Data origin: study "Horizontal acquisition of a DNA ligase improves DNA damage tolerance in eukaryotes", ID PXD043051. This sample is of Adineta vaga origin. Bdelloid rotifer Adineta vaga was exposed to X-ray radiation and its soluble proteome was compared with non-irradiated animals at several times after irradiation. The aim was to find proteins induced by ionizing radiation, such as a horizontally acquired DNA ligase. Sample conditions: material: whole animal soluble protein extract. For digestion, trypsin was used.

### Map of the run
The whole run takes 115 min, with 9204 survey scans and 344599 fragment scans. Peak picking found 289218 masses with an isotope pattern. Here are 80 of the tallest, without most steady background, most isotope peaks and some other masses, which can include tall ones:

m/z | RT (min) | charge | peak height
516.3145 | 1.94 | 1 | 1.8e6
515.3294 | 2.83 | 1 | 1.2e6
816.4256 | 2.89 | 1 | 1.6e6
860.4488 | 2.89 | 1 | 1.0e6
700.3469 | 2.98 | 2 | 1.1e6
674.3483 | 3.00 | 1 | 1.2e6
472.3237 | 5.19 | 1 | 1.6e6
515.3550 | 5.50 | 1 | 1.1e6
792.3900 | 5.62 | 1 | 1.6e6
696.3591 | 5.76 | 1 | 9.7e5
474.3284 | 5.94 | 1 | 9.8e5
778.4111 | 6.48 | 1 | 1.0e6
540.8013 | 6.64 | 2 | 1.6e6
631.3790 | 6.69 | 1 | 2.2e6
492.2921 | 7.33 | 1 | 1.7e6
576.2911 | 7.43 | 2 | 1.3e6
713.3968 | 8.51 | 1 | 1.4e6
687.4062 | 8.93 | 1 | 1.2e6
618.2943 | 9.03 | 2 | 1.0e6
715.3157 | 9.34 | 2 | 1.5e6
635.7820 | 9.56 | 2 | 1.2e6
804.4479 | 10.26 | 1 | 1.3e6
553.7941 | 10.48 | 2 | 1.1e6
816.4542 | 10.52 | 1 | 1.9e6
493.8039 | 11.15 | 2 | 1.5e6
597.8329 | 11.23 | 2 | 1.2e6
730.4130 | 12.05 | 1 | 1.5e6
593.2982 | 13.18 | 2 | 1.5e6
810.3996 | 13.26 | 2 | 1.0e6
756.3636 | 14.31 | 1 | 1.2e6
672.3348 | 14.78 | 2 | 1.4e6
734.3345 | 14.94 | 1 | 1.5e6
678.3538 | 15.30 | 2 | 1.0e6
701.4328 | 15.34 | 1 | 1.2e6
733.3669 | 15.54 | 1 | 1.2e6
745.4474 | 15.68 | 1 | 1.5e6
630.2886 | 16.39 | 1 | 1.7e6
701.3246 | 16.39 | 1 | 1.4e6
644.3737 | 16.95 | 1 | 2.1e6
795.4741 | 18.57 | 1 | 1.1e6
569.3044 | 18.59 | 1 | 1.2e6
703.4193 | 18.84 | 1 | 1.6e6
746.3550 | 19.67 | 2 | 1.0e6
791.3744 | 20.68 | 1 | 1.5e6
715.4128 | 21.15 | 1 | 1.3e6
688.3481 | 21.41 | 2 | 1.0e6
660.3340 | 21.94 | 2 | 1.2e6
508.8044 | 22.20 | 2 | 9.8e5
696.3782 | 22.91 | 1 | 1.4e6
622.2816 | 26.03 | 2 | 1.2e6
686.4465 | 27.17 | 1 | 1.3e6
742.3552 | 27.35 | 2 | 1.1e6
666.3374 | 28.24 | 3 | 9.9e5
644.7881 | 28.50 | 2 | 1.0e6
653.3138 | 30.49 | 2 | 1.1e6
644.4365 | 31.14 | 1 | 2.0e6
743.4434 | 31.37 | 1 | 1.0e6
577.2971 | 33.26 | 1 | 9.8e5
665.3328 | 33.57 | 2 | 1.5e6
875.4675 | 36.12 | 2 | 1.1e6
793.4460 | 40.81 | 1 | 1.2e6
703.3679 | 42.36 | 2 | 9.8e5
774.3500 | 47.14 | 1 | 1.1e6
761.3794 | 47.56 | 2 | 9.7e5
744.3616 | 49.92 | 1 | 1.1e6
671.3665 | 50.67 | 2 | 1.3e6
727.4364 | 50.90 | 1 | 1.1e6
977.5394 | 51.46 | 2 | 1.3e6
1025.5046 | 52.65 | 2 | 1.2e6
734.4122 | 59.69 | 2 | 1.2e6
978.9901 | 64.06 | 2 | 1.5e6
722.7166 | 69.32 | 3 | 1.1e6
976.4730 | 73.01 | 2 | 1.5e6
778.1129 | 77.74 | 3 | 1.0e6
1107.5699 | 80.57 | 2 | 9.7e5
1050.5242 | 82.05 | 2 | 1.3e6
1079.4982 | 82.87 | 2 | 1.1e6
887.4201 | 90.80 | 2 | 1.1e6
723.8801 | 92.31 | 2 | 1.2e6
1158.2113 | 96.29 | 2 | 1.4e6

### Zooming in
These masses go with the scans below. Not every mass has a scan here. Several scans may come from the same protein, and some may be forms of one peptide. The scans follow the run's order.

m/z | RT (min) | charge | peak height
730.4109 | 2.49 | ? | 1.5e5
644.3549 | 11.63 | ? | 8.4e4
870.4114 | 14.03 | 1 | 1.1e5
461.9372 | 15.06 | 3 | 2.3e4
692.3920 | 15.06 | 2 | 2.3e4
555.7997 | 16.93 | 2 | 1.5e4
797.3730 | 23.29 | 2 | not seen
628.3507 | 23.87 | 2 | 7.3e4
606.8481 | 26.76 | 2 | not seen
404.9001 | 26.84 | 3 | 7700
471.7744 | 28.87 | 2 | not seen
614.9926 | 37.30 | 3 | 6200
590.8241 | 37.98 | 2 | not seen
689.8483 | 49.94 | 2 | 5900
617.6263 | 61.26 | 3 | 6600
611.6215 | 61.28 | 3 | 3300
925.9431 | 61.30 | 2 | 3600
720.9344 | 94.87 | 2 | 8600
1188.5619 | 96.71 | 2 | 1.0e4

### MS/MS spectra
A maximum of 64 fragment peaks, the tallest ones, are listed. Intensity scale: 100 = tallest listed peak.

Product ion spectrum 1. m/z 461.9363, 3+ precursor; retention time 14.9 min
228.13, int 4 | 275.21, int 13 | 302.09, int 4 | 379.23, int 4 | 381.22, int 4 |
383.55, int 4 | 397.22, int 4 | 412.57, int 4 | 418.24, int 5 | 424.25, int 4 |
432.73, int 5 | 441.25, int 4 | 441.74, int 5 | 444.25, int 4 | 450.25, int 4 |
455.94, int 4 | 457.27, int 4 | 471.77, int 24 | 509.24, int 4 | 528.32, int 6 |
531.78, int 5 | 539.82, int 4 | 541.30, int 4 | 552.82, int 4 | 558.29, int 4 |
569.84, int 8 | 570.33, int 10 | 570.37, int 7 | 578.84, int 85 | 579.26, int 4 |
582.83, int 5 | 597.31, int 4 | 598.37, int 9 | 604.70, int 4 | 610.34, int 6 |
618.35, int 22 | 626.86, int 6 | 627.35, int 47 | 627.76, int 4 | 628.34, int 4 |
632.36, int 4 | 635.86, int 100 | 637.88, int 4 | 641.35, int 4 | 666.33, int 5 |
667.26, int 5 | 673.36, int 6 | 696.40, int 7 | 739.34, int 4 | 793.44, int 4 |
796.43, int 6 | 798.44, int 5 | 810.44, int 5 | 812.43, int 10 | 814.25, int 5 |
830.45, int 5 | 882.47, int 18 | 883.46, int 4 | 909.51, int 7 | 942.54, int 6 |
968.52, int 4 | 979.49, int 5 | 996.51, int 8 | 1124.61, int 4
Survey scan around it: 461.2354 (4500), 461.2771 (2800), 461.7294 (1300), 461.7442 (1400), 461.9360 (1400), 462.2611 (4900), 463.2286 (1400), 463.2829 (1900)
Annotation: 275.21 [y2 +KK] | 673.36 [y6] | 942.54 [y8 +IR] | 471.77 [y8^2] | 528.32 [y9^2 +L] | 578.84 [y10^2 +T] | 635.86 [y11^2 +N] | 228.13 [b2 +IN] | 444.25 [y4-NH3] | 558.29 [y5-H2O] | 812.43 [y7-NH3] | 569.84 [y10-H2O^2] | 570.33 [y10-NH3^2] | 626.86 [y11-H2O^2] | 627.35 [y11-NH3^2] | 424.25 [b4-H2O] | 610.34 [b11-H2O^2] | 455.94 [precursor-H2O^3]
Proposed peptides: {"INTLIRPDGEKK": "99%"}
From: a variant or close relative of Large ribosomal subunit protein uL23 N-terminal domain-containing protein (EDS130_LOCUS36385, A0A815LFB0, Adineta ricciae)

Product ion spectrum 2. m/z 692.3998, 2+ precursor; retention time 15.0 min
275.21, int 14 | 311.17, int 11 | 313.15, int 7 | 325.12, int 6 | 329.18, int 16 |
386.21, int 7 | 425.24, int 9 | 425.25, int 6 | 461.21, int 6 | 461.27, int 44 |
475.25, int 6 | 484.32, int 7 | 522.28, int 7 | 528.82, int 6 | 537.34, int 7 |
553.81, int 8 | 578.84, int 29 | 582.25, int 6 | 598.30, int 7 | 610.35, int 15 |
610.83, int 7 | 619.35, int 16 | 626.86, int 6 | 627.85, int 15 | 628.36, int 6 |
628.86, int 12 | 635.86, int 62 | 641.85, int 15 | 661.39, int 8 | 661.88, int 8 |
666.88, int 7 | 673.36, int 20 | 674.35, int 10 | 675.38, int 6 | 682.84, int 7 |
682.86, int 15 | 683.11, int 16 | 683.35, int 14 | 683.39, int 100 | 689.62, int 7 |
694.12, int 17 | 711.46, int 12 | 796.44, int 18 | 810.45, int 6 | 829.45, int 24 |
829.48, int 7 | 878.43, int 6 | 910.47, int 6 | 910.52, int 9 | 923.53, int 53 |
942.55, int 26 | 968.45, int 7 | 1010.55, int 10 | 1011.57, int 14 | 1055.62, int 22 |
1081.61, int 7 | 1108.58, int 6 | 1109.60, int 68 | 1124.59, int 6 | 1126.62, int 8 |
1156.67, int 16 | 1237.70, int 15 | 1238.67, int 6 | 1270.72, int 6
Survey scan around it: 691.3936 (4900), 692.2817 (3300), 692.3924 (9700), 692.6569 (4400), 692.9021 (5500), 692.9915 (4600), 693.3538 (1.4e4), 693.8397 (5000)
Same neutral mass as scan 1, in a different charge state and at about the same time. Shared peaks include scan 1's y2, y6, y8, y10^2 and y11^2.
Annotation: 275.21 [y2 +KK] | 461.27 [y4 +GE] | 673.36 [y6 +PD] | 829.45 [y7 +R] | 942.55 [y8 +I] | 1055.62 [y9 +L] | 1156.67 [y10 +T] | 578.84 [y10^2] | 1270.72 [y11 +N] | 635.86 [y11^2] | 329.18 [b3 +INT] | 711.46 [b6 +LIR] | 923.53 [b8 +PD] | 1109.60 [b10 +GE] | 1237.70 [b11 +K] | 619.35 [b11^2] | 626.86 [y11-H2O^2] | 311.17 [b3-H2O] | 425.24 [b4-NH3] | 537.34 [b5-H2O] | 610.35 [b11-H2O^2] | 610.83 [b11-NH3^2] | 1081.61 [a10] | 683.39 [precursor-H2O^2]
Proposed peptides: {"INTLIRPDGEKK": "99%"}
From: a variant or close relative of Large ribosomal subunit protein uL23 N-terminal domain-containing protein (EDS130_LOCUS36385, A0A815LFB0, Adineta ricciae)

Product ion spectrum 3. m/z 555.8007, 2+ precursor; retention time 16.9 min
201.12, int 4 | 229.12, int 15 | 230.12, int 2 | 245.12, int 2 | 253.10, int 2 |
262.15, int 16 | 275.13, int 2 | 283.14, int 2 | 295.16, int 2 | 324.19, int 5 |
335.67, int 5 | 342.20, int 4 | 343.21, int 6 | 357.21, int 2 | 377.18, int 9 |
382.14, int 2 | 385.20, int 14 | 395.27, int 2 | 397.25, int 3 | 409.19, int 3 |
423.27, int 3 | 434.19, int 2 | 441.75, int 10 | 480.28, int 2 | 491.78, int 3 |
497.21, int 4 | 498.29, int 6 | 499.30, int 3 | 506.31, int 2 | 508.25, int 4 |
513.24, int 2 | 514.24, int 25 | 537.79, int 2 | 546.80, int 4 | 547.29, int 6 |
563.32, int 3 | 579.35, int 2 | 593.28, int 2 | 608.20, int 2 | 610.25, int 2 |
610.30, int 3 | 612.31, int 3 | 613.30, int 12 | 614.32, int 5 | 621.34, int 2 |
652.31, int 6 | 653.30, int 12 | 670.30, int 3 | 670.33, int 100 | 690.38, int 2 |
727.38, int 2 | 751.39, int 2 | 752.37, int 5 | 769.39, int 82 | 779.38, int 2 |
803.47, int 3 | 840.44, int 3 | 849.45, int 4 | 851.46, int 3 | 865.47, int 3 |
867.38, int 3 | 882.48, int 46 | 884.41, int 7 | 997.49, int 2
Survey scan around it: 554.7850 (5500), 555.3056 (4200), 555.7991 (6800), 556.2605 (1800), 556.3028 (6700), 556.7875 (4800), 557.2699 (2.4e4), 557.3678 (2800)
Annotation: 262.15 [y2 +SR] | 377.18 [y3 +D] | 514.24 [y4 +H] | 613.30 [y5 +V] | 670.33 [y6 +G] | 335.67 [y6^2] | 769.39 [y7 +V] | 385.20 [y7^2] | 882.48 [y8 +I] | 441.75 [y8^2] | 229.12 [b2 +EV] | 342.20 [b3 +I] | 498.29 [b5 +VG] | 849.45 [b8 +VHD] | 245.12 [y2-NH3] | 497.21 [y4-NH3] | 652.31 [y6-H2O] | 653.30 [y6-NH3] | 751.39 [y7-H2O] | 752.37 [y7-NH3] | 324.19 [b3-H2O] | 423.27 [b4-H2O] | 480.28 [b5-H2O] | 579.35 [b6-H2O] | 201.12 [a2] | 546.80 [precursor-H2O^2] | 253.10 [HD internal]
Proposed peptides: {"EVIVGVHDSR": "99%"}
From: Cytidyltransferase-like domain-containing protein (EDS130_LOCUS35821, A0A815JQR4, Adineta ricciae)

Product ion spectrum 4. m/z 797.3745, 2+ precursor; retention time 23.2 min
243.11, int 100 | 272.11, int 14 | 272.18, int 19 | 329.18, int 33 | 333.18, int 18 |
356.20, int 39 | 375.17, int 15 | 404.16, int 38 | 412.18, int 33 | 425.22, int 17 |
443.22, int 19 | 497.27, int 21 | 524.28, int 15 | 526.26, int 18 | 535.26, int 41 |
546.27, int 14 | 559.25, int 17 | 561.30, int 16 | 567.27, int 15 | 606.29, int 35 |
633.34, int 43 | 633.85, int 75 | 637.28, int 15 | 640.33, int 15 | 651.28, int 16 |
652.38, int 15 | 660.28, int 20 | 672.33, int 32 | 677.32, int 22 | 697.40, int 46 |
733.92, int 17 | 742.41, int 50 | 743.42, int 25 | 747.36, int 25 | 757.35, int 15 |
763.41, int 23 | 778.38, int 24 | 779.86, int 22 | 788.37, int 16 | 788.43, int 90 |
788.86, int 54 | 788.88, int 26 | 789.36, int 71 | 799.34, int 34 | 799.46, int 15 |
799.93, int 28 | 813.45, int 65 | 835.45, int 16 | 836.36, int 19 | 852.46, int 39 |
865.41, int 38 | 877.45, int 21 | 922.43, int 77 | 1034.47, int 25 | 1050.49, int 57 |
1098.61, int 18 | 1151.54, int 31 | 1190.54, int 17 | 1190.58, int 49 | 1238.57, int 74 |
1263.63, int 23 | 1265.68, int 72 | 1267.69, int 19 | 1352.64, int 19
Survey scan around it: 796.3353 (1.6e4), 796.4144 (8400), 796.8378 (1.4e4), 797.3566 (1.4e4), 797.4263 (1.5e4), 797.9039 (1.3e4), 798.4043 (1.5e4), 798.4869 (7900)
Annotation: 333.18 [y3 +EGK] | 535.26 [y5 +AM] | 606.29 [y6 +A] | 778.38 [y8 +TA] | 865.41 [y9 +S] | 922.43 [y10 +G] | 1050.49 [y11 +Q] | 672.33 [b6] | 526.26 [b5-H2O] | 788.37 [precursor-H2O^2] | 788.86 [precursor-NH3^2] | 788.88 [precursor-H2O^2+i] | 789.36 [precursor-NH3^2+i]
Proposed peptides: {"NK[+27.9949]VSSQGSTAAAMEGK": "85%"}
From: Cytidyltransferase-like domain-containing protein (EDS130_LOCUS35821, A0A815JQR4, Adineta ricciae)

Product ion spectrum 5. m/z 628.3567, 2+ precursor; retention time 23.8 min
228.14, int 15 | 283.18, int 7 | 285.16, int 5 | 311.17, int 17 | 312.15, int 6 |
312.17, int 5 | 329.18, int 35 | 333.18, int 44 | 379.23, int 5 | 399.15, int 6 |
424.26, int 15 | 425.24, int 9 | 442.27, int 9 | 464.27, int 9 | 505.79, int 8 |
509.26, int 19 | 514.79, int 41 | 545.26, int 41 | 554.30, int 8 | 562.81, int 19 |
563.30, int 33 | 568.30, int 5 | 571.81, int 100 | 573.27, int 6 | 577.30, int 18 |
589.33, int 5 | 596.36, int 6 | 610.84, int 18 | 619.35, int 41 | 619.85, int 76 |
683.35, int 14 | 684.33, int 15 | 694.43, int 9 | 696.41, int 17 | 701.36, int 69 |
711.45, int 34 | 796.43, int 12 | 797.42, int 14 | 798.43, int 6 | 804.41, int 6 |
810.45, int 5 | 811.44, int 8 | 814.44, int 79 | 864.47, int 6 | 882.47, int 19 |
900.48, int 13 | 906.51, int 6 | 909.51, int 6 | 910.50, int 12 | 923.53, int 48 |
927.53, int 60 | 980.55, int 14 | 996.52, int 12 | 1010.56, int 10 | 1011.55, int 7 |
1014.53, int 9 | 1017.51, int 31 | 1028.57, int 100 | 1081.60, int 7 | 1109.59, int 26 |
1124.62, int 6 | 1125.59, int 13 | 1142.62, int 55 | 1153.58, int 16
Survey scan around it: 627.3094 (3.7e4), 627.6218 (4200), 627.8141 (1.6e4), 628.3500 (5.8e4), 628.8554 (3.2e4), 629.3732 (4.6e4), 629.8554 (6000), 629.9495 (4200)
Against scan 2, the neutral mass is about 128.09 Da lighter. The peaks in common include scan 2's b3, b6, b8 and b10. Moved by the same mass: that scan's y6 to 545.26 (y5 here), y7 to 701.36 (y6 here), y8 to 814.44 (y7 here), y9 to 927.53 (y8 here), y10 to 1028.57 (y9 here).
Annotation: 333.18 [y3 +GEK] | 545.26 [y5 +PD] | 701.36 [y6 +R] | 814.44 [y7 +I] | 927.53 [y8 +L] | 464.27 [y8^2] | 1028.57 [y9 +T] | 514.79 [y9^2] | 1142.62 [y10 +N] | 571.81 [y10^2] | 228.14 [b2 +IN] | 329.18 [b3 +T] | 442.27 [b4 +L] | 711.45 [b6 +IR] | 923.53 [b8 +PD] | 980.55 [b9 +G] | 1109.59 [b10 +E] | 683.35 [y6-H2O] | 684.33 [y6-NH3] | 796.43 [y7-H2O] | 797.42 [y7-NH3] | 909.51 [y8-H2O] | 910.50 [y8-NH3] | 1010.56 [y9-H2O] | 1011.55 [y9-NH3] | 505.79 [y9-H2O^2] | 1124.62 [y10-H2O] | 1125.59 [y10-NH3] | 562.81 [y10-H2O^2] | 563.30 [y10-NH3^2] | 311.17 [b3-H2O] | 312.15 [b3-NH3] | 424.26 [b4-H2O] | 425.24 [b4-NH3] | 694.43 [b6-NH3] | 906.51 [b8-NH3] | 1081.60 [a10] | 619.35 [precursor-H2O^2] | 619.85 [precursor-NH3^2] | 399.15 [PDGE internal]
Proposed peptides: {"INTLIRPDGEK": "99%"}
From: a variant or close relative of Large ribosomal subunit protein uL23 N-terminal domain-containing protein (EDS130_LOCUS36385, A0A815LFB0, Adineta ricciae)

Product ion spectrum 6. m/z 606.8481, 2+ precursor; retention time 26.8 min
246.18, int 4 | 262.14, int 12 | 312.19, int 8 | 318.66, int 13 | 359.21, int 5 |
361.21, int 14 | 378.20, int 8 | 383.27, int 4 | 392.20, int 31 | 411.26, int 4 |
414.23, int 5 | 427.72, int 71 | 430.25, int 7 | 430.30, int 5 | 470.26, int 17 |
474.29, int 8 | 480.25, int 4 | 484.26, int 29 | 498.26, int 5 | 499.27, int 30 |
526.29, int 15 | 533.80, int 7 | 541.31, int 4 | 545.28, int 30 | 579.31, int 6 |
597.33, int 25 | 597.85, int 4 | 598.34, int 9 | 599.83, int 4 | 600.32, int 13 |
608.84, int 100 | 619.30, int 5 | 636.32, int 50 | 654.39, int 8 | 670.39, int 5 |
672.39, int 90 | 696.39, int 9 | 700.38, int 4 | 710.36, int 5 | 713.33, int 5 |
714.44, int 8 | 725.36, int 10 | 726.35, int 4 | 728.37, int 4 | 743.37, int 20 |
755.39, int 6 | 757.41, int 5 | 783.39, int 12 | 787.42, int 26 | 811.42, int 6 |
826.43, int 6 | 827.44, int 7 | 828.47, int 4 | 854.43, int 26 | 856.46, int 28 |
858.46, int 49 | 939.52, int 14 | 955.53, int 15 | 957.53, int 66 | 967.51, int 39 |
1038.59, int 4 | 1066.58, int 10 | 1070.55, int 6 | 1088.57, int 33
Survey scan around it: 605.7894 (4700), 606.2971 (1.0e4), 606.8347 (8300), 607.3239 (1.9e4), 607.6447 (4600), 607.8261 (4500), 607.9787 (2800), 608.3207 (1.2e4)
Annotation: 246.18 [y2 +VK] | 430.30 [y4 +AI] | 714.44 [y6 +HF] | 499.27 [b4] | 636.32 [b5 +H] | 318.66 [b5^2] | 783.39 [b6 +F] | 392.20 [b6^2] | 854.43 [b7 +A] | 427.72 [b7^2] | 967.51 [b8 +I] | 484.26 [b8^2] | 1066.58 [b9 +V] | 533.80 [b9^2] | 541.31 [y9-NH3^2] | 619.30 [b5-NH3] | 755.39 [a6] | 826.43 [a7] | 939.52 [a8] | 1038.59 [a9] | 597.85 [precursor-H2O^2] | 598.34 [precursor-NH3^2]
Proposed peptides: {"NRLDHFAIVK": "98%"}
From: a variant or close relative of Large ribosomal subunit protein uL23 N-terminal domain-containing protein (EDS130_LOCUS36385, A0A815LFB0, Adineta ricciae)

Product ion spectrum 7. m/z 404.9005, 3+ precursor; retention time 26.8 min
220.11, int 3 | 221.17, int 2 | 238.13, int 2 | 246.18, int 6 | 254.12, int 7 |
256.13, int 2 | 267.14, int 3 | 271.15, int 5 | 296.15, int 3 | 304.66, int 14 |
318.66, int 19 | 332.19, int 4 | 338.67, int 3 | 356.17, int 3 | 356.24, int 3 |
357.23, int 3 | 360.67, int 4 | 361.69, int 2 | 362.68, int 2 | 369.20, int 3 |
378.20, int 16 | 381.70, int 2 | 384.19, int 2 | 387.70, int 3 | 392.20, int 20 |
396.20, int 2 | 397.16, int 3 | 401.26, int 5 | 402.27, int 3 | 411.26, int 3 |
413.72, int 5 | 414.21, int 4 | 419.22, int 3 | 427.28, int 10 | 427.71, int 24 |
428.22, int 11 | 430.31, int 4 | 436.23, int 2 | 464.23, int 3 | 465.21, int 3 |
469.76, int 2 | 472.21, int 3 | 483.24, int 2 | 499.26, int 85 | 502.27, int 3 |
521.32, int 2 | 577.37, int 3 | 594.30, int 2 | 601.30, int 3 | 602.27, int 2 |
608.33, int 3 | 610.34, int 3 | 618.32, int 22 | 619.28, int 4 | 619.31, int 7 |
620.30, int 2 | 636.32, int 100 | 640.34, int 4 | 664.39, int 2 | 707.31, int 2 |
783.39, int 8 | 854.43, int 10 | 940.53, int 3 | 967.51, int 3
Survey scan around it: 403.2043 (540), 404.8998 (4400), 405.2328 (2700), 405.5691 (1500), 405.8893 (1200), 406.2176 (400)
The same neutral mass as scan 6, in a different charge state and at about the same time. Shared peaks include scan 6's b5^2, b6, b6^2, b7, b7^2, b8, y2 and y4.
Annotation: 246.18 [y2 +VK] | 430.31 [y4 +AI] | 577.37 [y5 +F] | 271.15 [b2 +NR] | 499.26 [b4 +LD] | 636.32 [b5 +H] | 318.66 [b5^2] | 783.39 [b6 +F] | 392.20 [b6^2] | 854.43 [b7 +A] | 427.71 [b7^2] | 967.51 [b8 +I] | 254.12 [b2-NH3] | 618.32 [b5-H2O] | 619.31 [b5-NH3] | 356.24 [a3] | 608.33 [a5] | 332.19 [FAI internal] | 356.17 [HFA internal]
Proposed peptides: {"NRLDHFAIVK": "99%"}
From: a variant or close relative of Large ribosomal subunit protein uL23 N-terminal domain-containing protein (EDS130_LOCUS36385, A0A815LFB0, Adineta ricciae)

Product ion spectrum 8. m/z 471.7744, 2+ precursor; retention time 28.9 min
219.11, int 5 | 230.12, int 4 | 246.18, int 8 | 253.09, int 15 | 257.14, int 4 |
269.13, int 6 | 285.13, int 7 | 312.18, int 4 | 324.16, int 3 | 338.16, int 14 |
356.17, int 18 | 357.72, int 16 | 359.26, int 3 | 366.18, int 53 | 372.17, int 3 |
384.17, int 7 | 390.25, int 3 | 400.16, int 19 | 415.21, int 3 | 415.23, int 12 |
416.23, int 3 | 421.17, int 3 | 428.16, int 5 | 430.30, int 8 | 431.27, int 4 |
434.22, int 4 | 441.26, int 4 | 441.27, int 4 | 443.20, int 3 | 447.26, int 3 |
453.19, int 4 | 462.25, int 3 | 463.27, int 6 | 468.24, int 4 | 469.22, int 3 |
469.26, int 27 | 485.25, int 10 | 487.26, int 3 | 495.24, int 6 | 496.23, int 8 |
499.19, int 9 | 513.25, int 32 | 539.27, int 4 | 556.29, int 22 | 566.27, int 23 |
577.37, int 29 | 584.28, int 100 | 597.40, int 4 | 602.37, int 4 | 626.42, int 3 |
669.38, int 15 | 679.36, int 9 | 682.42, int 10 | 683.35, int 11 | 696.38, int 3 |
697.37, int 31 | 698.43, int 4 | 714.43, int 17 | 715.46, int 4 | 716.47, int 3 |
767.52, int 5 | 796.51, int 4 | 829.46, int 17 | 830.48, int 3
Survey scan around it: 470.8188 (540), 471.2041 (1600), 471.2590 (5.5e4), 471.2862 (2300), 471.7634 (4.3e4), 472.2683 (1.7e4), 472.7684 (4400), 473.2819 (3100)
Against scan 7, the neutral mass is about 270.15 Da lighter. The peaks in common include scan 7's y2, y4 and y5. Moved by the same mass: scan 7's b5 to 366.18 (b3 here), b6 to 513.25 (b4 here), b7 to 584.28 (b5 here), b8 to 697.37 (b6 here).
Annotation: 246.18 [y2 +VK] | 359.26 [y3 +I] | 430.30 [y4 +A] | 577.37 [y5 +F] | 714.43 [y6 +H] | 357.72 [y6^2] | 829.46 [y7 +D] | 415.23 [y7^2] | 366.18 [b3 +LDH] | 513.25 [b4 +F] | 584.28 [b5 +A] | 697.37 [b6 +I] | 495.24 [b4-H2O] | 566.27 [b5-H2O] | 679.36 [b6-H2O] | 485.25 [a4] | 556.29 [a5] | 669.38 [a6] | 219.11 [FA internal] | 253.09 [DH internal] | 257.14 [HF-CO internal] | 285.13 [HF internal] | 356.17 [HFA internal] | 400.16 [DHF internal] | 431.27 [FAIV internal] | 469.26 [HFAI internal]
Proposed peptides: {"LDHFAIVK": "99%"}
From: a variant or close relative of Large ribosomal subunit protein uL23 N-terminal domain-containing protein (EDS130_LOCUS36385, A0A815LFB0, Adineta ricciae)

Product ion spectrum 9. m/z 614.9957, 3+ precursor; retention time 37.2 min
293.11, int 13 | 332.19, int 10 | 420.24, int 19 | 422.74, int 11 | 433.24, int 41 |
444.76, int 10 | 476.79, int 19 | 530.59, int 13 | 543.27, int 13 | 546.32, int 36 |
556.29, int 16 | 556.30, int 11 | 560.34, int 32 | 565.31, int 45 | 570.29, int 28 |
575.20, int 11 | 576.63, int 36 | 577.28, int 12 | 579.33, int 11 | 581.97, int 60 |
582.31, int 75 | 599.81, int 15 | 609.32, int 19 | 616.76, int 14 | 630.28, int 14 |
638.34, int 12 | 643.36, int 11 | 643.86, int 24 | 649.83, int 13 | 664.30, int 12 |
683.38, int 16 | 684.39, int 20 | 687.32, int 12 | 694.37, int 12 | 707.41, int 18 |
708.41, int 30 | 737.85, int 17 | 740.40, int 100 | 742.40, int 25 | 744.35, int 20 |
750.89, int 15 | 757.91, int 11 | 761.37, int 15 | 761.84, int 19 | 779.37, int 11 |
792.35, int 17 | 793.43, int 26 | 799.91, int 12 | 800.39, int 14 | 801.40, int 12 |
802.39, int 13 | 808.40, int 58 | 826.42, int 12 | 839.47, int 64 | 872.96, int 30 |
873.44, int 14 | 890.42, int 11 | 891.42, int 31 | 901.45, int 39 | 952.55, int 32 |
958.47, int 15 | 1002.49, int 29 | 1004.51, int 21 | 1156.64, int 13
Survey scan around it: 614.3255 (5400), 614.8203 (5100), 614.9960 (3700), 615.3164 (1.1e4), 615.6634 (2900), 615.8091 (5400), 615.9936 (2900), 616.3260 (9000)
Annotation: 332.19 [y4] | 433.24 [y5 +T] | 546.32 [y6 +L] | 683.38 [y7 +H] | 740.40 [y8 +G] | 839.47 [y9 +V] | 420.24 [y9^2] | 952.55 [y10 +L] | 476.79 [y10^2] | 1156.64 [y12 +GF] | 750.89 [y15^2 +SEQ] | 808.40 [y16^2 +D] | 890.42 [b8] | 684.39 [y7+i]
Proposed peptides: {"IIDSEQGFLVGHLTAGGK with an M+1 precursor": "65%", "IIDSEQ[+0.9840]GFLVGHLTAGGK": "10%"}
The extra dalton could be deamidation or an isotope peak.
From: FAD-binding PCMH-type domain-containing protein (XAT740_LOCUS42965, A0A815WY72, Adineta ricciae), if the peptide is right

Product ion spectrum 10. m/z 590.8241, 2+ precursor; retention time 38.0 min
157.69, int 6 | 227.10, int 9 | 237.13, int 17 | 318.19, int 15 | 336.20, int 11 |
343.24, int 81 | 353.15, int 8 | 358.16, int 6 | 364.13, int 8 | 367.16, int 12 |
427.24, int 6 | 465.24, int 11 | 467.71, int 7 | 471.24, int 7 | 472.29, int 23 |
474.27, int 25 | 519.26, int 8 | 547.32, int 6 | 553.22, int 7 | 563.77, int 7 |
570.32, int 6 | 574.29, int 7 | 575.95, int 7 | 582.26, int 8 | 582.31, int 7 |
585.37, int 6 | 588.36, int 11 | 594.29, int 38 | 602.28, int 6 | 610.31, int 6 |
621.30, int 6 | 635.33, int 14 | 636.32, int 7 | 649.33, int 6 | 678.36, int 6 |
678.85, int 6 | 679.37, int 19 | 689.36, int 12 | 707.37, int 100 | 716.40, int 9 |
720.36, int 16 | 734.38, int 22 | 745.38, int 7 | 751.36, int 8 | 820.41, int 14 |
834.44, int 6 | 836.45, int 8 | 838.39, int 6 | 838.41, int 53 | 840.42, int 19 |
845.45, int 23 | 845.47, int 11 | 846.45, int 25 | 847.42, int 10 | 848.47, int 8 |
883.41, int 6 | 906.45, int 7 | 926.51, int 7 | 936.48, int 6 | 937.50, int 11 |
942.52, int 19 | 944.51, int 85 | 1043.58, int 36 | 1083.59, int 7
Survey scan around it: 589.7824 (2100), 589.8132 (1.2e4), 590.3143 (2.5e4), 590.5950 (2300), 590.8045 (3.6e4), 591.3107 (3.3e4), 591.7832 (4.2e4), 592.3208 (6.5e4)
Annotation: 343.24 [y3 +PVK] | 474.27 [y4 +M] | 716.40 [y6 +EL] | 845.45 [y7 +E] | 944.51 [y8 +V] | 1043.58 [y9 +V] | 237.13 [b2 +HV] | 336.20 [b3 +V] | 465.24 [b4 +E] | 594.29 [b5 +E] | 707.37 [b6 +L] | 838.41 [b7 +M] | 926.51 [y8-H2O] | 318.19 [b3-H2O] | 689.36 [b6-H2O] | 820.41 [b7-H2O] | 679.37 [a6] | 582.31 [precursor-NH3^2] | 358.16 [VEE internal] | 846.45 [y7+i]
Proposed peptides: {"HVVEELMPVK": "99%"}
From: Cytidyltransferase-like domain-containing protein (EDS130_LOCUS35821, A0A815JQR4, Adineta ricciae)

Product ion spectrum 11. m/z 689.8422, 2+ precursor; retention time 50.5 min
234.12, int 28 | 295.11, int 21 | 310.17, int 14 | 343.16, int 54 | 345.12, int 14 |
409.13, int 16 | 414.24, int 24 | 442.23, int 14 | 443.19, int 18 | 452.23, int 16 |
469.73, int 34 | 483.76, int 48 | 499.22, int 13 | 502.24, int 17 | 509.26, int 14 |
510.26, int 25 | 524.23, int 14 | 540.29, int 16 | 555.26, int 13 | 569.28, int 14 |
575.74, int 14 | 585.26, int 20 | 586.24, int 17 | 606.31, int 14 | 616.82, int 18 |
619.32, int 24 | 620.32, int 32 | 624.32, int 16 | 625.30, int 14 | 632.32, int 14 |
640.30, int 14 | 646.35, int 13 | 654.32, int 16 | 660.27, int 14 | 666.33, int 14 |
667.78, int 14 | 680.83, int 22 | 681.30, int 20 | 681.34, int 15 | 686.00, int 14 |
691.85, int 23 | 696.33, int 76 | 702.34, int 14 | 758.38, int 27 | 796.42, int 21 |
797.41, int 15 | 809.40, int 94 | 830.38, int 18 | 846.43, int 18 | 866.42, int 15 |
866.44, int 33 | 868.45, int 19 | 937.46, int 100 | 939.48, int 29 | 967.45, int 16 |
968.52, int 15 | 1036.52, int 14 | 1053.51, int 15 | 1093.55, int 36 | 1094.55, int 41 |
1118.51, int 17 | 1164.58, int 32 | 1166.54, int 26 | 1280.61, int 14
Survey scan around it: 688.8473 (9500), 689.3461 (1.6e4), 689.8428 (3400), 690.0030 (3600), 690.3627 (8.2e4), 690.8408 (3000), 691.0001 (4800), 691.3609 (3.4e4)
Annotation: 809.40 [y6] | 937.46 [y7 +Q] | 1036.52 [y8 +V] | 1093.55 [y9 +G] | 1164.58 [y10 +A] | 640.30 [y11^2 +D] | 343.16 [b4] | 442.23 [b5 +V] | 510.26 [y8-NH3^2] | 414.24 [a5] | 680.83 [precursor-H2O^2] | 1094.55 [y9+i]
Proposed peptides: {"VDAGVQWGEVYR": "99%"}
From: FAD-binding PCMH-type domain-containing protein (XAT740_LOCUS42965, A0A815WY72, Adineta ricciae)

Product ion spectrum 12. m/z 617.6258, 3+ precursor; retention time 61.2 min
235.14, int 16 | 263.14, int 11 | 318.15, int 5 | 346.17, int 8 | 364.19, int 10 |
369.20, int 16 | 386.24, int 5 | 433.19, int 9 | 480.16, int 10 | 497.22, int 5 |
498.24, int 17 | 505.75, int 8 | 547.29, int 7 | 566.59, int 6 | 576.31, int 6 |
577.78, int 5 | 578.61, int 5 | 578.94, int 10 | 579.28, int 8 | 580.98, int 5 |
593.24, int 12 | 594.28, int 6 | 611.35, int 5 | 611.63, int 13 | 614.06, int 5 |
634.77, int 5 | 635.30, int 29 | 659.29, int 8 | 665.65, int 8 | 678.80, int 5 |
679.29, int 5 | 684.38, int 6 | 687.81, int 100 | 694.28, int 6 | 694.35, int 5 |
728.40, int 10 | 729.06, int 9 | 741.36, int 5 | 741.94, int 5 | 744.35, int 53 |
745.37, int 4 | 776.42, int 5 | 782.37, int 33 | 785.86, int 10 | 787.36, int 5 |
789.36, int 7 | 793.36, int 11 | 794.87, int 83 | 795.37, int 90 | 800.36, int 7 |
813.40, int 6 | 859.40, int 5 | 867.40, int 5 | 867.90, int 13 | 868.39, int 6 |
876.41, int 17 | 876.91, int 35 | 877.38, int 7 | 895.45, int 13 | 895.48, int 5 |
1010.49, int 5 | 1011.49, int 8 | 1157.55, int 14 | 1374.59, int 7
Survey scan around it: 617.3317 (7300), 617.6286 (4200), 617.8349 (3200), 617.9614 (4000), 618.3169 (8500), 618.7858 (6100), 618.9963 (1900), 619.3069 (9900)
Annotation: 369.20 [y3 +GHR] | 498.24 [y4 +E] | 635.30 [y5 +H] | 318.15 [y5^2] | 782.37 [y6 +F] | 895.45 [y7 +L] | 1010.49 [y8 +D] | 505.75 [y8^2] | 1157.55 [y9 +F] | 579.28 [y9^2] | 659.29 [y10^2 +C[+57.0215]] | 1374.59 [y11 +G] | 687.81 [y11^2] | 744.35 [y12^2 +I] | 794.87 [y13^2 +T] | 876.41 [y14^2 +Y] | 263.14 [b2 +VY] | 364.19 [b3 +T] | 497.22 [y8-NH3^2] | 678.80 [y11-H2O^2] | 679.29 [y11-NH3^2] | 785.86 [y13-H2O^2] | 867.40 [y14-H2O^2] | 867.90 [y14-NH3^2] | 346.17 [b3-H2O] | 235.14 [a2] | 611.63 [precursor-H2O^3] | 480.16 [GC[+57.0215]FD internal] | 795.37 [y13^2+i] | 876.91 [y14^2+i]
Proposed peptides: {"VYTIGC[+57.0215]FDLFHEGHR": "99%"}
From: a variant or close relative of Cytidyltransferase-like domain-containing protein (EDS130_LOCUS35821, A0A815JQR4, Adineta ricciae)

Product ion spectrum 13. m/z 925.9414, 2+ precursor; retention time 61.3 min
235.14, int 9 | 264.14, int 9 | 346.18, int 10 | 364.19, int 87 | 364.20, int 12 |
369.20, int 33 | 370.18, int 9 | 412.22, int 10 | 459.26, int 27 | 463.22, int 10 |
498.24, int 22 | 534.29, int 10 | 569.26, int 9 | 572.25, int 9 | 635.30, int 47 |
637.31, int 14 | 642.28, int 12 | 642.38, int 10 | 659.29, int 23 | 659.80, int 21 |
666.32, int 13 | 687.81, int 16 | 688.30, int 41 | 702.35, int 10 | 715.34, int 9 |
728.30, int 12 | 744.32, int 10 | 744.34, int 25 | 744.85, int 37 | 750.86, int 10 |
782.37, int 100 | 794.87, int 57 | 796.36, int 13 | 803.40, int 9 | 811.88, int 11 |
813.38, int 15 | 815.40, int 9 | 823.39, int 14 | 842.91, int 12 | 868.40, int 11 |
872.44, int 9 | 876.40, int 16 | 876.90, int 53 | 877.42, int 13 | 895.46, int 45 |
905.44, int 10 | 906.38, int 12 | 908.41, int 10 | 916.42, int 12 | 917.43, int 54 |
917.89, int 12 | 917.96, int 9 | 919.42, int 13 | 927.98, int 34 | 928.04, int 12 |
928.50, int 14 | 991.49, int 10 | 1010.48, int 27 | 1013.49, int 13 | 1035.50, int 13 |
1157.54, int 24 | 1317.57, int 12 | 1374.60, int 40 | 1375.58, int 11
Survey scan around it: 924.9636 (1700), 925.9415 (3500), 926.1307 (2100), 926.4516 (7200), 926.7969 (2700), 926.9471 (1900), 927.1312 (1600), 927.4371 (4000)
Same neutral mass as scan 12, in a different charge state and at about the same time. Recurring here: that scan's y8, y9, y10^2, y11, y11^2, y12^2, y13^2 and y14^2.
Annotation: 369.20 [y3 +GHR] | 498.24 [y4 +E] | 635.30 [y5 +H] | 782.37 [y6 +F] | 895.46 [y7 +L] | 1010.48 [y8 +D] | 1157.54 [y9 +F] | 1317.57 [y10 +C[+57.0215]] | 659.29 [y10^2] | 1374.60 [y11 +G] | 687.81 [y11^2] | 744.34 [y12^2 +I] | 794.87 [y13^2 +T] | 876.40 [y14^2 +Y] | 364.19 [b3 +VYT] | 534.29 [b5 +IG] | 346.18 [b3-H2O] | 459.26 [b4-H2O] | 823.39 [b7-H2O] | 235.14 [a2] | 917.43 [precursor-NH3^2] | 744.85 [y12^2+i]
Proposed peptides: {"VYTIGC[+57.0215]FDLFHEGHR": "99%"}
From: a variant or close relative of Cytidyltransferase-like domain-containing protein (EDS130_LOCUS35821, A0A815JQR4, Adineta ricciae)

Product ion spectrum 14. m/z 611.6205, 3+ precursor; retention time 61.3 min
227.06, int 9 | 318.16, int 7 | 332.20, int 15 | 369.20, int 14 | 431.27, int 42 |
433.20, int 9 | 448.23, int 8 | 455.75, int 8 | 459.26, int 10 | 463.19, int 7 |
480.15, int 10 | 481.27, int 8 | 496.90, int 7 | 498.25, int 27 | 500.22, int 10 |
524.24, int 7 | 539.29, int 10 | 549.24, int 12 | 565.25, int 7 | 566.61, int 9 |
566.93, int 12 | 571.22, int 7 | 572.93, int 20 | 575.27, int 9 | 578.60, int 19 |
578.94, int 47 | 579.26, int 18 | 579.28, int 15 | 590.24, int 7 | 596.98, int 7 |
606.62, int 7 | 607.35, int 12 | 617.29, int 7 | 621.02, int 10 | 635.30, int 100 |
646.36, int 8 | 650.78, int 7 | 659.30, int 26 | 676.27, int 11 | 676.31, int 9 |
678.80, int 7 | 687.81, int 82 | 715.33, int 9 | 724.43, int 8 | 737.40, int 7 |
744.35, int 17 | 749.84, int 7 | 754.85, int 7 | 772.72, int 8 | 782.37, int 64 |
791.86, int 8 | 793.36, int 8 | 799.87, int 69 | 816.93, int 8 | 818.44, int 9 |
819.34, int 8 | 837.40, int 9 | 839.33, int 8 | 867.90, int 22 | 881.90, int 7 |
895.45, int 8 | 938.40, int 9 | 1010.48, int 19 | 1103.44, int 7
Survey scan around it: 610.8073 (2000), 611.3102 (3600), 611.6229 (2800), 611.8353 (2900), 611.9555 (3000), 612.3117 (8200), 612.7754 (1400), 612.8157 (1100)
Compared with scan 12, the neutral mass is about 18.02 Da lighter. The peaks in common include that scan's y5^2, y6, y7, y8, y9^2, y10^2, y11^2 and y12^2.
Annotation: 369.20 [y3 +GHR] | 498.25 [y4 +E] | 635.30 [y5 +H] | 318.16 [y5^2] | 782.37 [y6 +F] | 895.45 [y7 +L] | 448.23 [y7^2] | 1010.48 [y8 +D] | 579.28 [y9^2 +F] | 659.30 [y10^2 +C[+57.0215]] | 687.81 [y11^2 +G] | 744.35 [y12^2 +I] | 524.24 [y13^3 +T[-18.0106]] | 578.60 [y14^3 +Y] | 459.26 [b4] | 676.31 [b6 +GC[+57.0215]] | 938.40 [b8 +FD] | 617.29 [y5-H2O] | 650.78 [y10-NH3^2] | 678.80 [y11-H2O^2] | 431.27 [a4] | 480.15 [GC[+57.0215]FD internal]
Proposed peptides: {"VYT[-18.0106]IGC[+57.0215]FDLFHEGHR": "85%"}
From: a variant or close relative of Cytidyltransferase-like domain-containing protein (EDS130_LOCUS35821, A0A815JQR4, Adineta ricciae)

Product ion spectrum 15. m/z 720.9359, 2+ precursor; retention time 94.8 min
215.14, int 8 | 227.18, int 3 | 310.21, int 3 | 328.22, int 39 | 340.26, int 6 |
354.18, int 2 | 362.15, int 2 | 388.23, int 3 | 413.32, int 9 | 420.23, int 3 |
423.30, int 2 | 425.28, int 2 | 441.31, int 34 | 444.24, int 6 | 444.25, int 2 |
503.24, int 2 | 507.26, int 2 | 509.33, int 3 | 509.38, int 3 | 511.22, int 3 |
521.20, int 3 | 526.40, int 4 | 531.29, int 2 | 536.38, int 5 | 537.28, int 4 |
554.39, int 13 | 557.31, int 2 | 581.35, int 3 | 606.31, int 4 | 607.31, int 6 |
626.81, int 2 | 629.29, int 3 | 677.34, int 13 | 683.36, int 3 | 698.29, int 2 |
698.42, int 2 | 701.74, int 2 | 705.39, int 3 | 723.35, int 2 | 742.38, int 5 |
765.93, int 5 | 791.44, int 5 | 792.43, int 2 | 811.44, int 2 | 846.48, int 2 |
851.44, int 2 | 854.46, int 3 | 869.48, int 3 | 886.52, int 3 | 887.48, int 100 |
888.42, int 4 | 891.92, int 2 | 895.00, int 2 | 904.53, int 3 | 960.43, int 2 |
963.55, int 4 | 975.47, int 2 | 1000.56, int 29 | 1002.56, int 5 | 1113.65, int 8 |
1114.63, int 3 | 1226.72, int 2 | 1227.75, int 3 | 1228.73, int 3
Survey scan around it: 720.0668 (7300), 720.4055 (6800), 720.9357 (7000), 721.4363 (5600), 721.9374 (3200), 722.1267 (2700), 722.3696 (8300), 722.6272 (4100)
Annotation: 420.23 [y3 +C[+57.0215]LK] | 606.31 [y4 +W] | 677.34 [y5 +A] | 887.48 [y7 +PI] | 444.24 [y7^2] | 1000.56 [y8 +I] | 1113.65 [y9 +I] | 1226.72 [y10 +L] | 215.14 [b2 +TL] | 328.22 [b3 +L] | 441.31 [b4 +I] | 554.39 [b5 +I] | 310.21 [b3-H2O] | 423.30 [b4-H2O] | 536.38 [b5-H2O] | 413.32 [a4] | 526.40 [a5] | 340.26 [LLI internal]
Proposed peptides: {"TLLIIPIAWC[+57.0215]LK": "99%"}
From: Cytidyltransferase-like domain-containing protein (EDS130_LOCUS35821, A0A815JQR4, Adineta ricciae)

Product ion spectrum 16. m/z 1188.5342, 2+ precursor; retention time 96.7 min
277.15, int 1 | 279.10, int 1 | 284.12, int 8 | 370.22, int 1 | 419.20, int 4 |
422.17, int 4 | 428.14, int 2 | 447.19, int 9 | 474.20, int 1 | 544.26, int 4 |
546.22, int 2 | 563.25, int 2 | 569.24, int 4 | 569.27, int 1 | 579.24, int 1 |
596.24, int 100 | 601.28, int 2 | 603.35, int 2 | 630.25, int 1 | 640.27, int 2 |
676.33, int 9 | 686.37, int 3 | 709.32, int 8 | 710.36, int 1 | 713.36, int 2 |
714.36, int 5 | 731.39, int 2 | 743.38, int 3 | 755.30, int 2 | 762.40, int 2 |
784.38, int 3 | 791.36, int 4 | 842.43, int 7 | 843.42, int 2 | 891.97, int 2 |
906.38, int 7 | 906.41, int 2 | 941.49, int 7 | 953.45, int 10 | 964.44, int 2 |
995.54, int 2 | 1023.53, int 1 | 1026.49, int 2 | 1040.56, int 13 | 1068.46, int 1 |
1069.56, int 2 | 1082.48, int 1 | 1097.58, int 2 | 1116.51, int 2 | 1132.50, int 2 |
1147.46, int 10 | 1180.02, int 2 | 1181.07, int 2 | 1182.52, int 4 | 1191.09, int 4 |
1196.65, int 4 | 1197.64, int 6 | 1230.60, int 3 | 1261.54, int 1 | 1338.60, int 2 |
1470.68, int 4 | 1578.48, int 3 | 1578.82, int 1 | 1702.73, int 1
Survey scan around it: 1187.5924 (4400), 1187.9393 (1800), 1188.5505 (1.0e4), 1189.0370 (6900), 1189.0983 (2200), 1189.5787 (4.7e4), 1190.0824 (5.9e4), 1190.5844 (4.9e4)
Annotation: 422.17 [y3 +C[+57.0215]DK] | 569.24 [y4 +F] | 640.27 [y5 +A] | 755.30 [y6 +D] | 1147.46 [y10] | 1470.68 [y13 +PLL] | 964.44 [y17^2] | 277.15 [b2 +IY] | 563.25 [b5 +GDN] | 676.33 [b6 +I] | 791.36 [b7 +D] | 906.38 [b8 +D] | 1116.51 [b10 +PL] | 546.22 [b5-NH3] | 1180.02 [precursor-NH3^2]
Proposed peptides: {"IYGDNIDDPLLGGFMDAFC[+57.0215]DK": "99%"}
From: Cytidyltransferase-like domain-containing protein (EDS130_LOCUS35821, A0A815JQR4, Adineta ricciae)

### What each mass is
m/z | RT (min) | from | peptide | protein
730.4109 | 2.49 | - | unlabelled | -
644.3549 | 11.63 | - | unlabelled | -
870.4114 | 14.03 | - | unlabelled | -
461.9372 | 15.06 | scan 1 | INTLIRPDGEKK | a variant or close relative of Large ribosomal subunit protein uL23 N-terminal domain-containing protein (A0A815LFB0)
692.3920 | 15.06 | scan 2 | INTLIRPDGEKK | a variant or close relative of Large ribosomal subunit protein uL23 N-terminal domain-containing protein (A0A815LFB0)
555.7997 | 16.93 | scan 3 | EVIVGVHDSR | Cytidyltransferase-like domain-containing protein (A0A815JQR4)
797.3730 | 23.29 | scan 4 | NK[+27.9949]VSSQGSTAAAMEGK | Cytidyltransferase-like domain-containing protein (A0A815JQR4)
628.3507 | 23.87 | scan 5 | INTLIRPDGEK | a variant or close relative of Large ribosomal subunit protein uL23 N-terminal domain-containing protein (A0A815LFB0)
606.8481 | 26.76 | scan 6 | NRLDHFAIVK | a variant or close relative of Large ribosomal subunit protein uL23 N-terminal domain-containing protein (A0A815LFB0)
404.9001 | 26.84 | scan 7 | NRLDHFAIVK | a variant or close relative of Large ribosomal subunit protein uL23 N-terminal domain-containing protein (A0A815LFB0)
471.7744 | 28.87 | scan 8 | LDHFAIVK | a variant or close relative of Large ribosomal subunit protein uL23 N-terminal domain-containing protein (A0A815LFB0)
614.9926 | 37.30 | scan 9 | IIDSEQGFLVGHLTAGGK with an M+1 precursor (uncertain) | FAD-binding PCMH-type domain-containing protein (A0A815WY72), if the peptide is right
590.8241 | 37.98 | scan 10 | HVVEELMPVK | Cytidyltransferase-like domain-containing protein (A0A815JQR4)
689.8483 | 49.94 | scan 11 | VDAGVQWGEVYR | FAD-binding PCMH-type domain-containing protein (A0A815WY72)
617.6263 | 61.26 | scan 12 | VYTIGC[+57.0215]FDLFHEGHR | a variant or close relative of Cytidyltransferase-like domain-containing protein (A0A815JQR4)
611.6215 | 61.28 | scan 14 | VYT[-18.0106]IGC[+57.0215]FDLFHEGHR | a variant or close relative of Cytidyltransferase-like domain-containing protein (A0A815JQR4)
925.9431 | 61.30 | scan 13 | VYTIGC[+57.0215]FDLFHEGHR | a variant or close relative of Cytidyltransferase-like domain-containing protein (A0A815JQR4)
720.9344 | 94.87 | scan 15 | TLLIIPIAWC[+57.0215]LK | Cytidyltransferase-like domain-containing protein (A0A815JQR4)
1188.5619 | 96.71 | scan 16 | IYGDNIDDPLLGGFMDAFC[+57.0215]DK | Cytidyltransferase-like domain-containing protein (A0A815JQR4)

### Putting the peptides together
- Scans 1, 2, 5, 6, 7 and 8: 4 peptides of Large ribosomal subunit protein uL23 N-terminal domain-containing protein (EDS130_LOCUS36385, A0A815LFB0, Adineta ricciae) or of its close relatives.
- Scans 3, 4, 10, 12, 13, 14, 15 and 16: 6 peptides of Cytidyltransferase-like domain-containing protein (EDS130_LOCUS35821, A0A815JQR4, Adineta ricciae) or of its close relatives.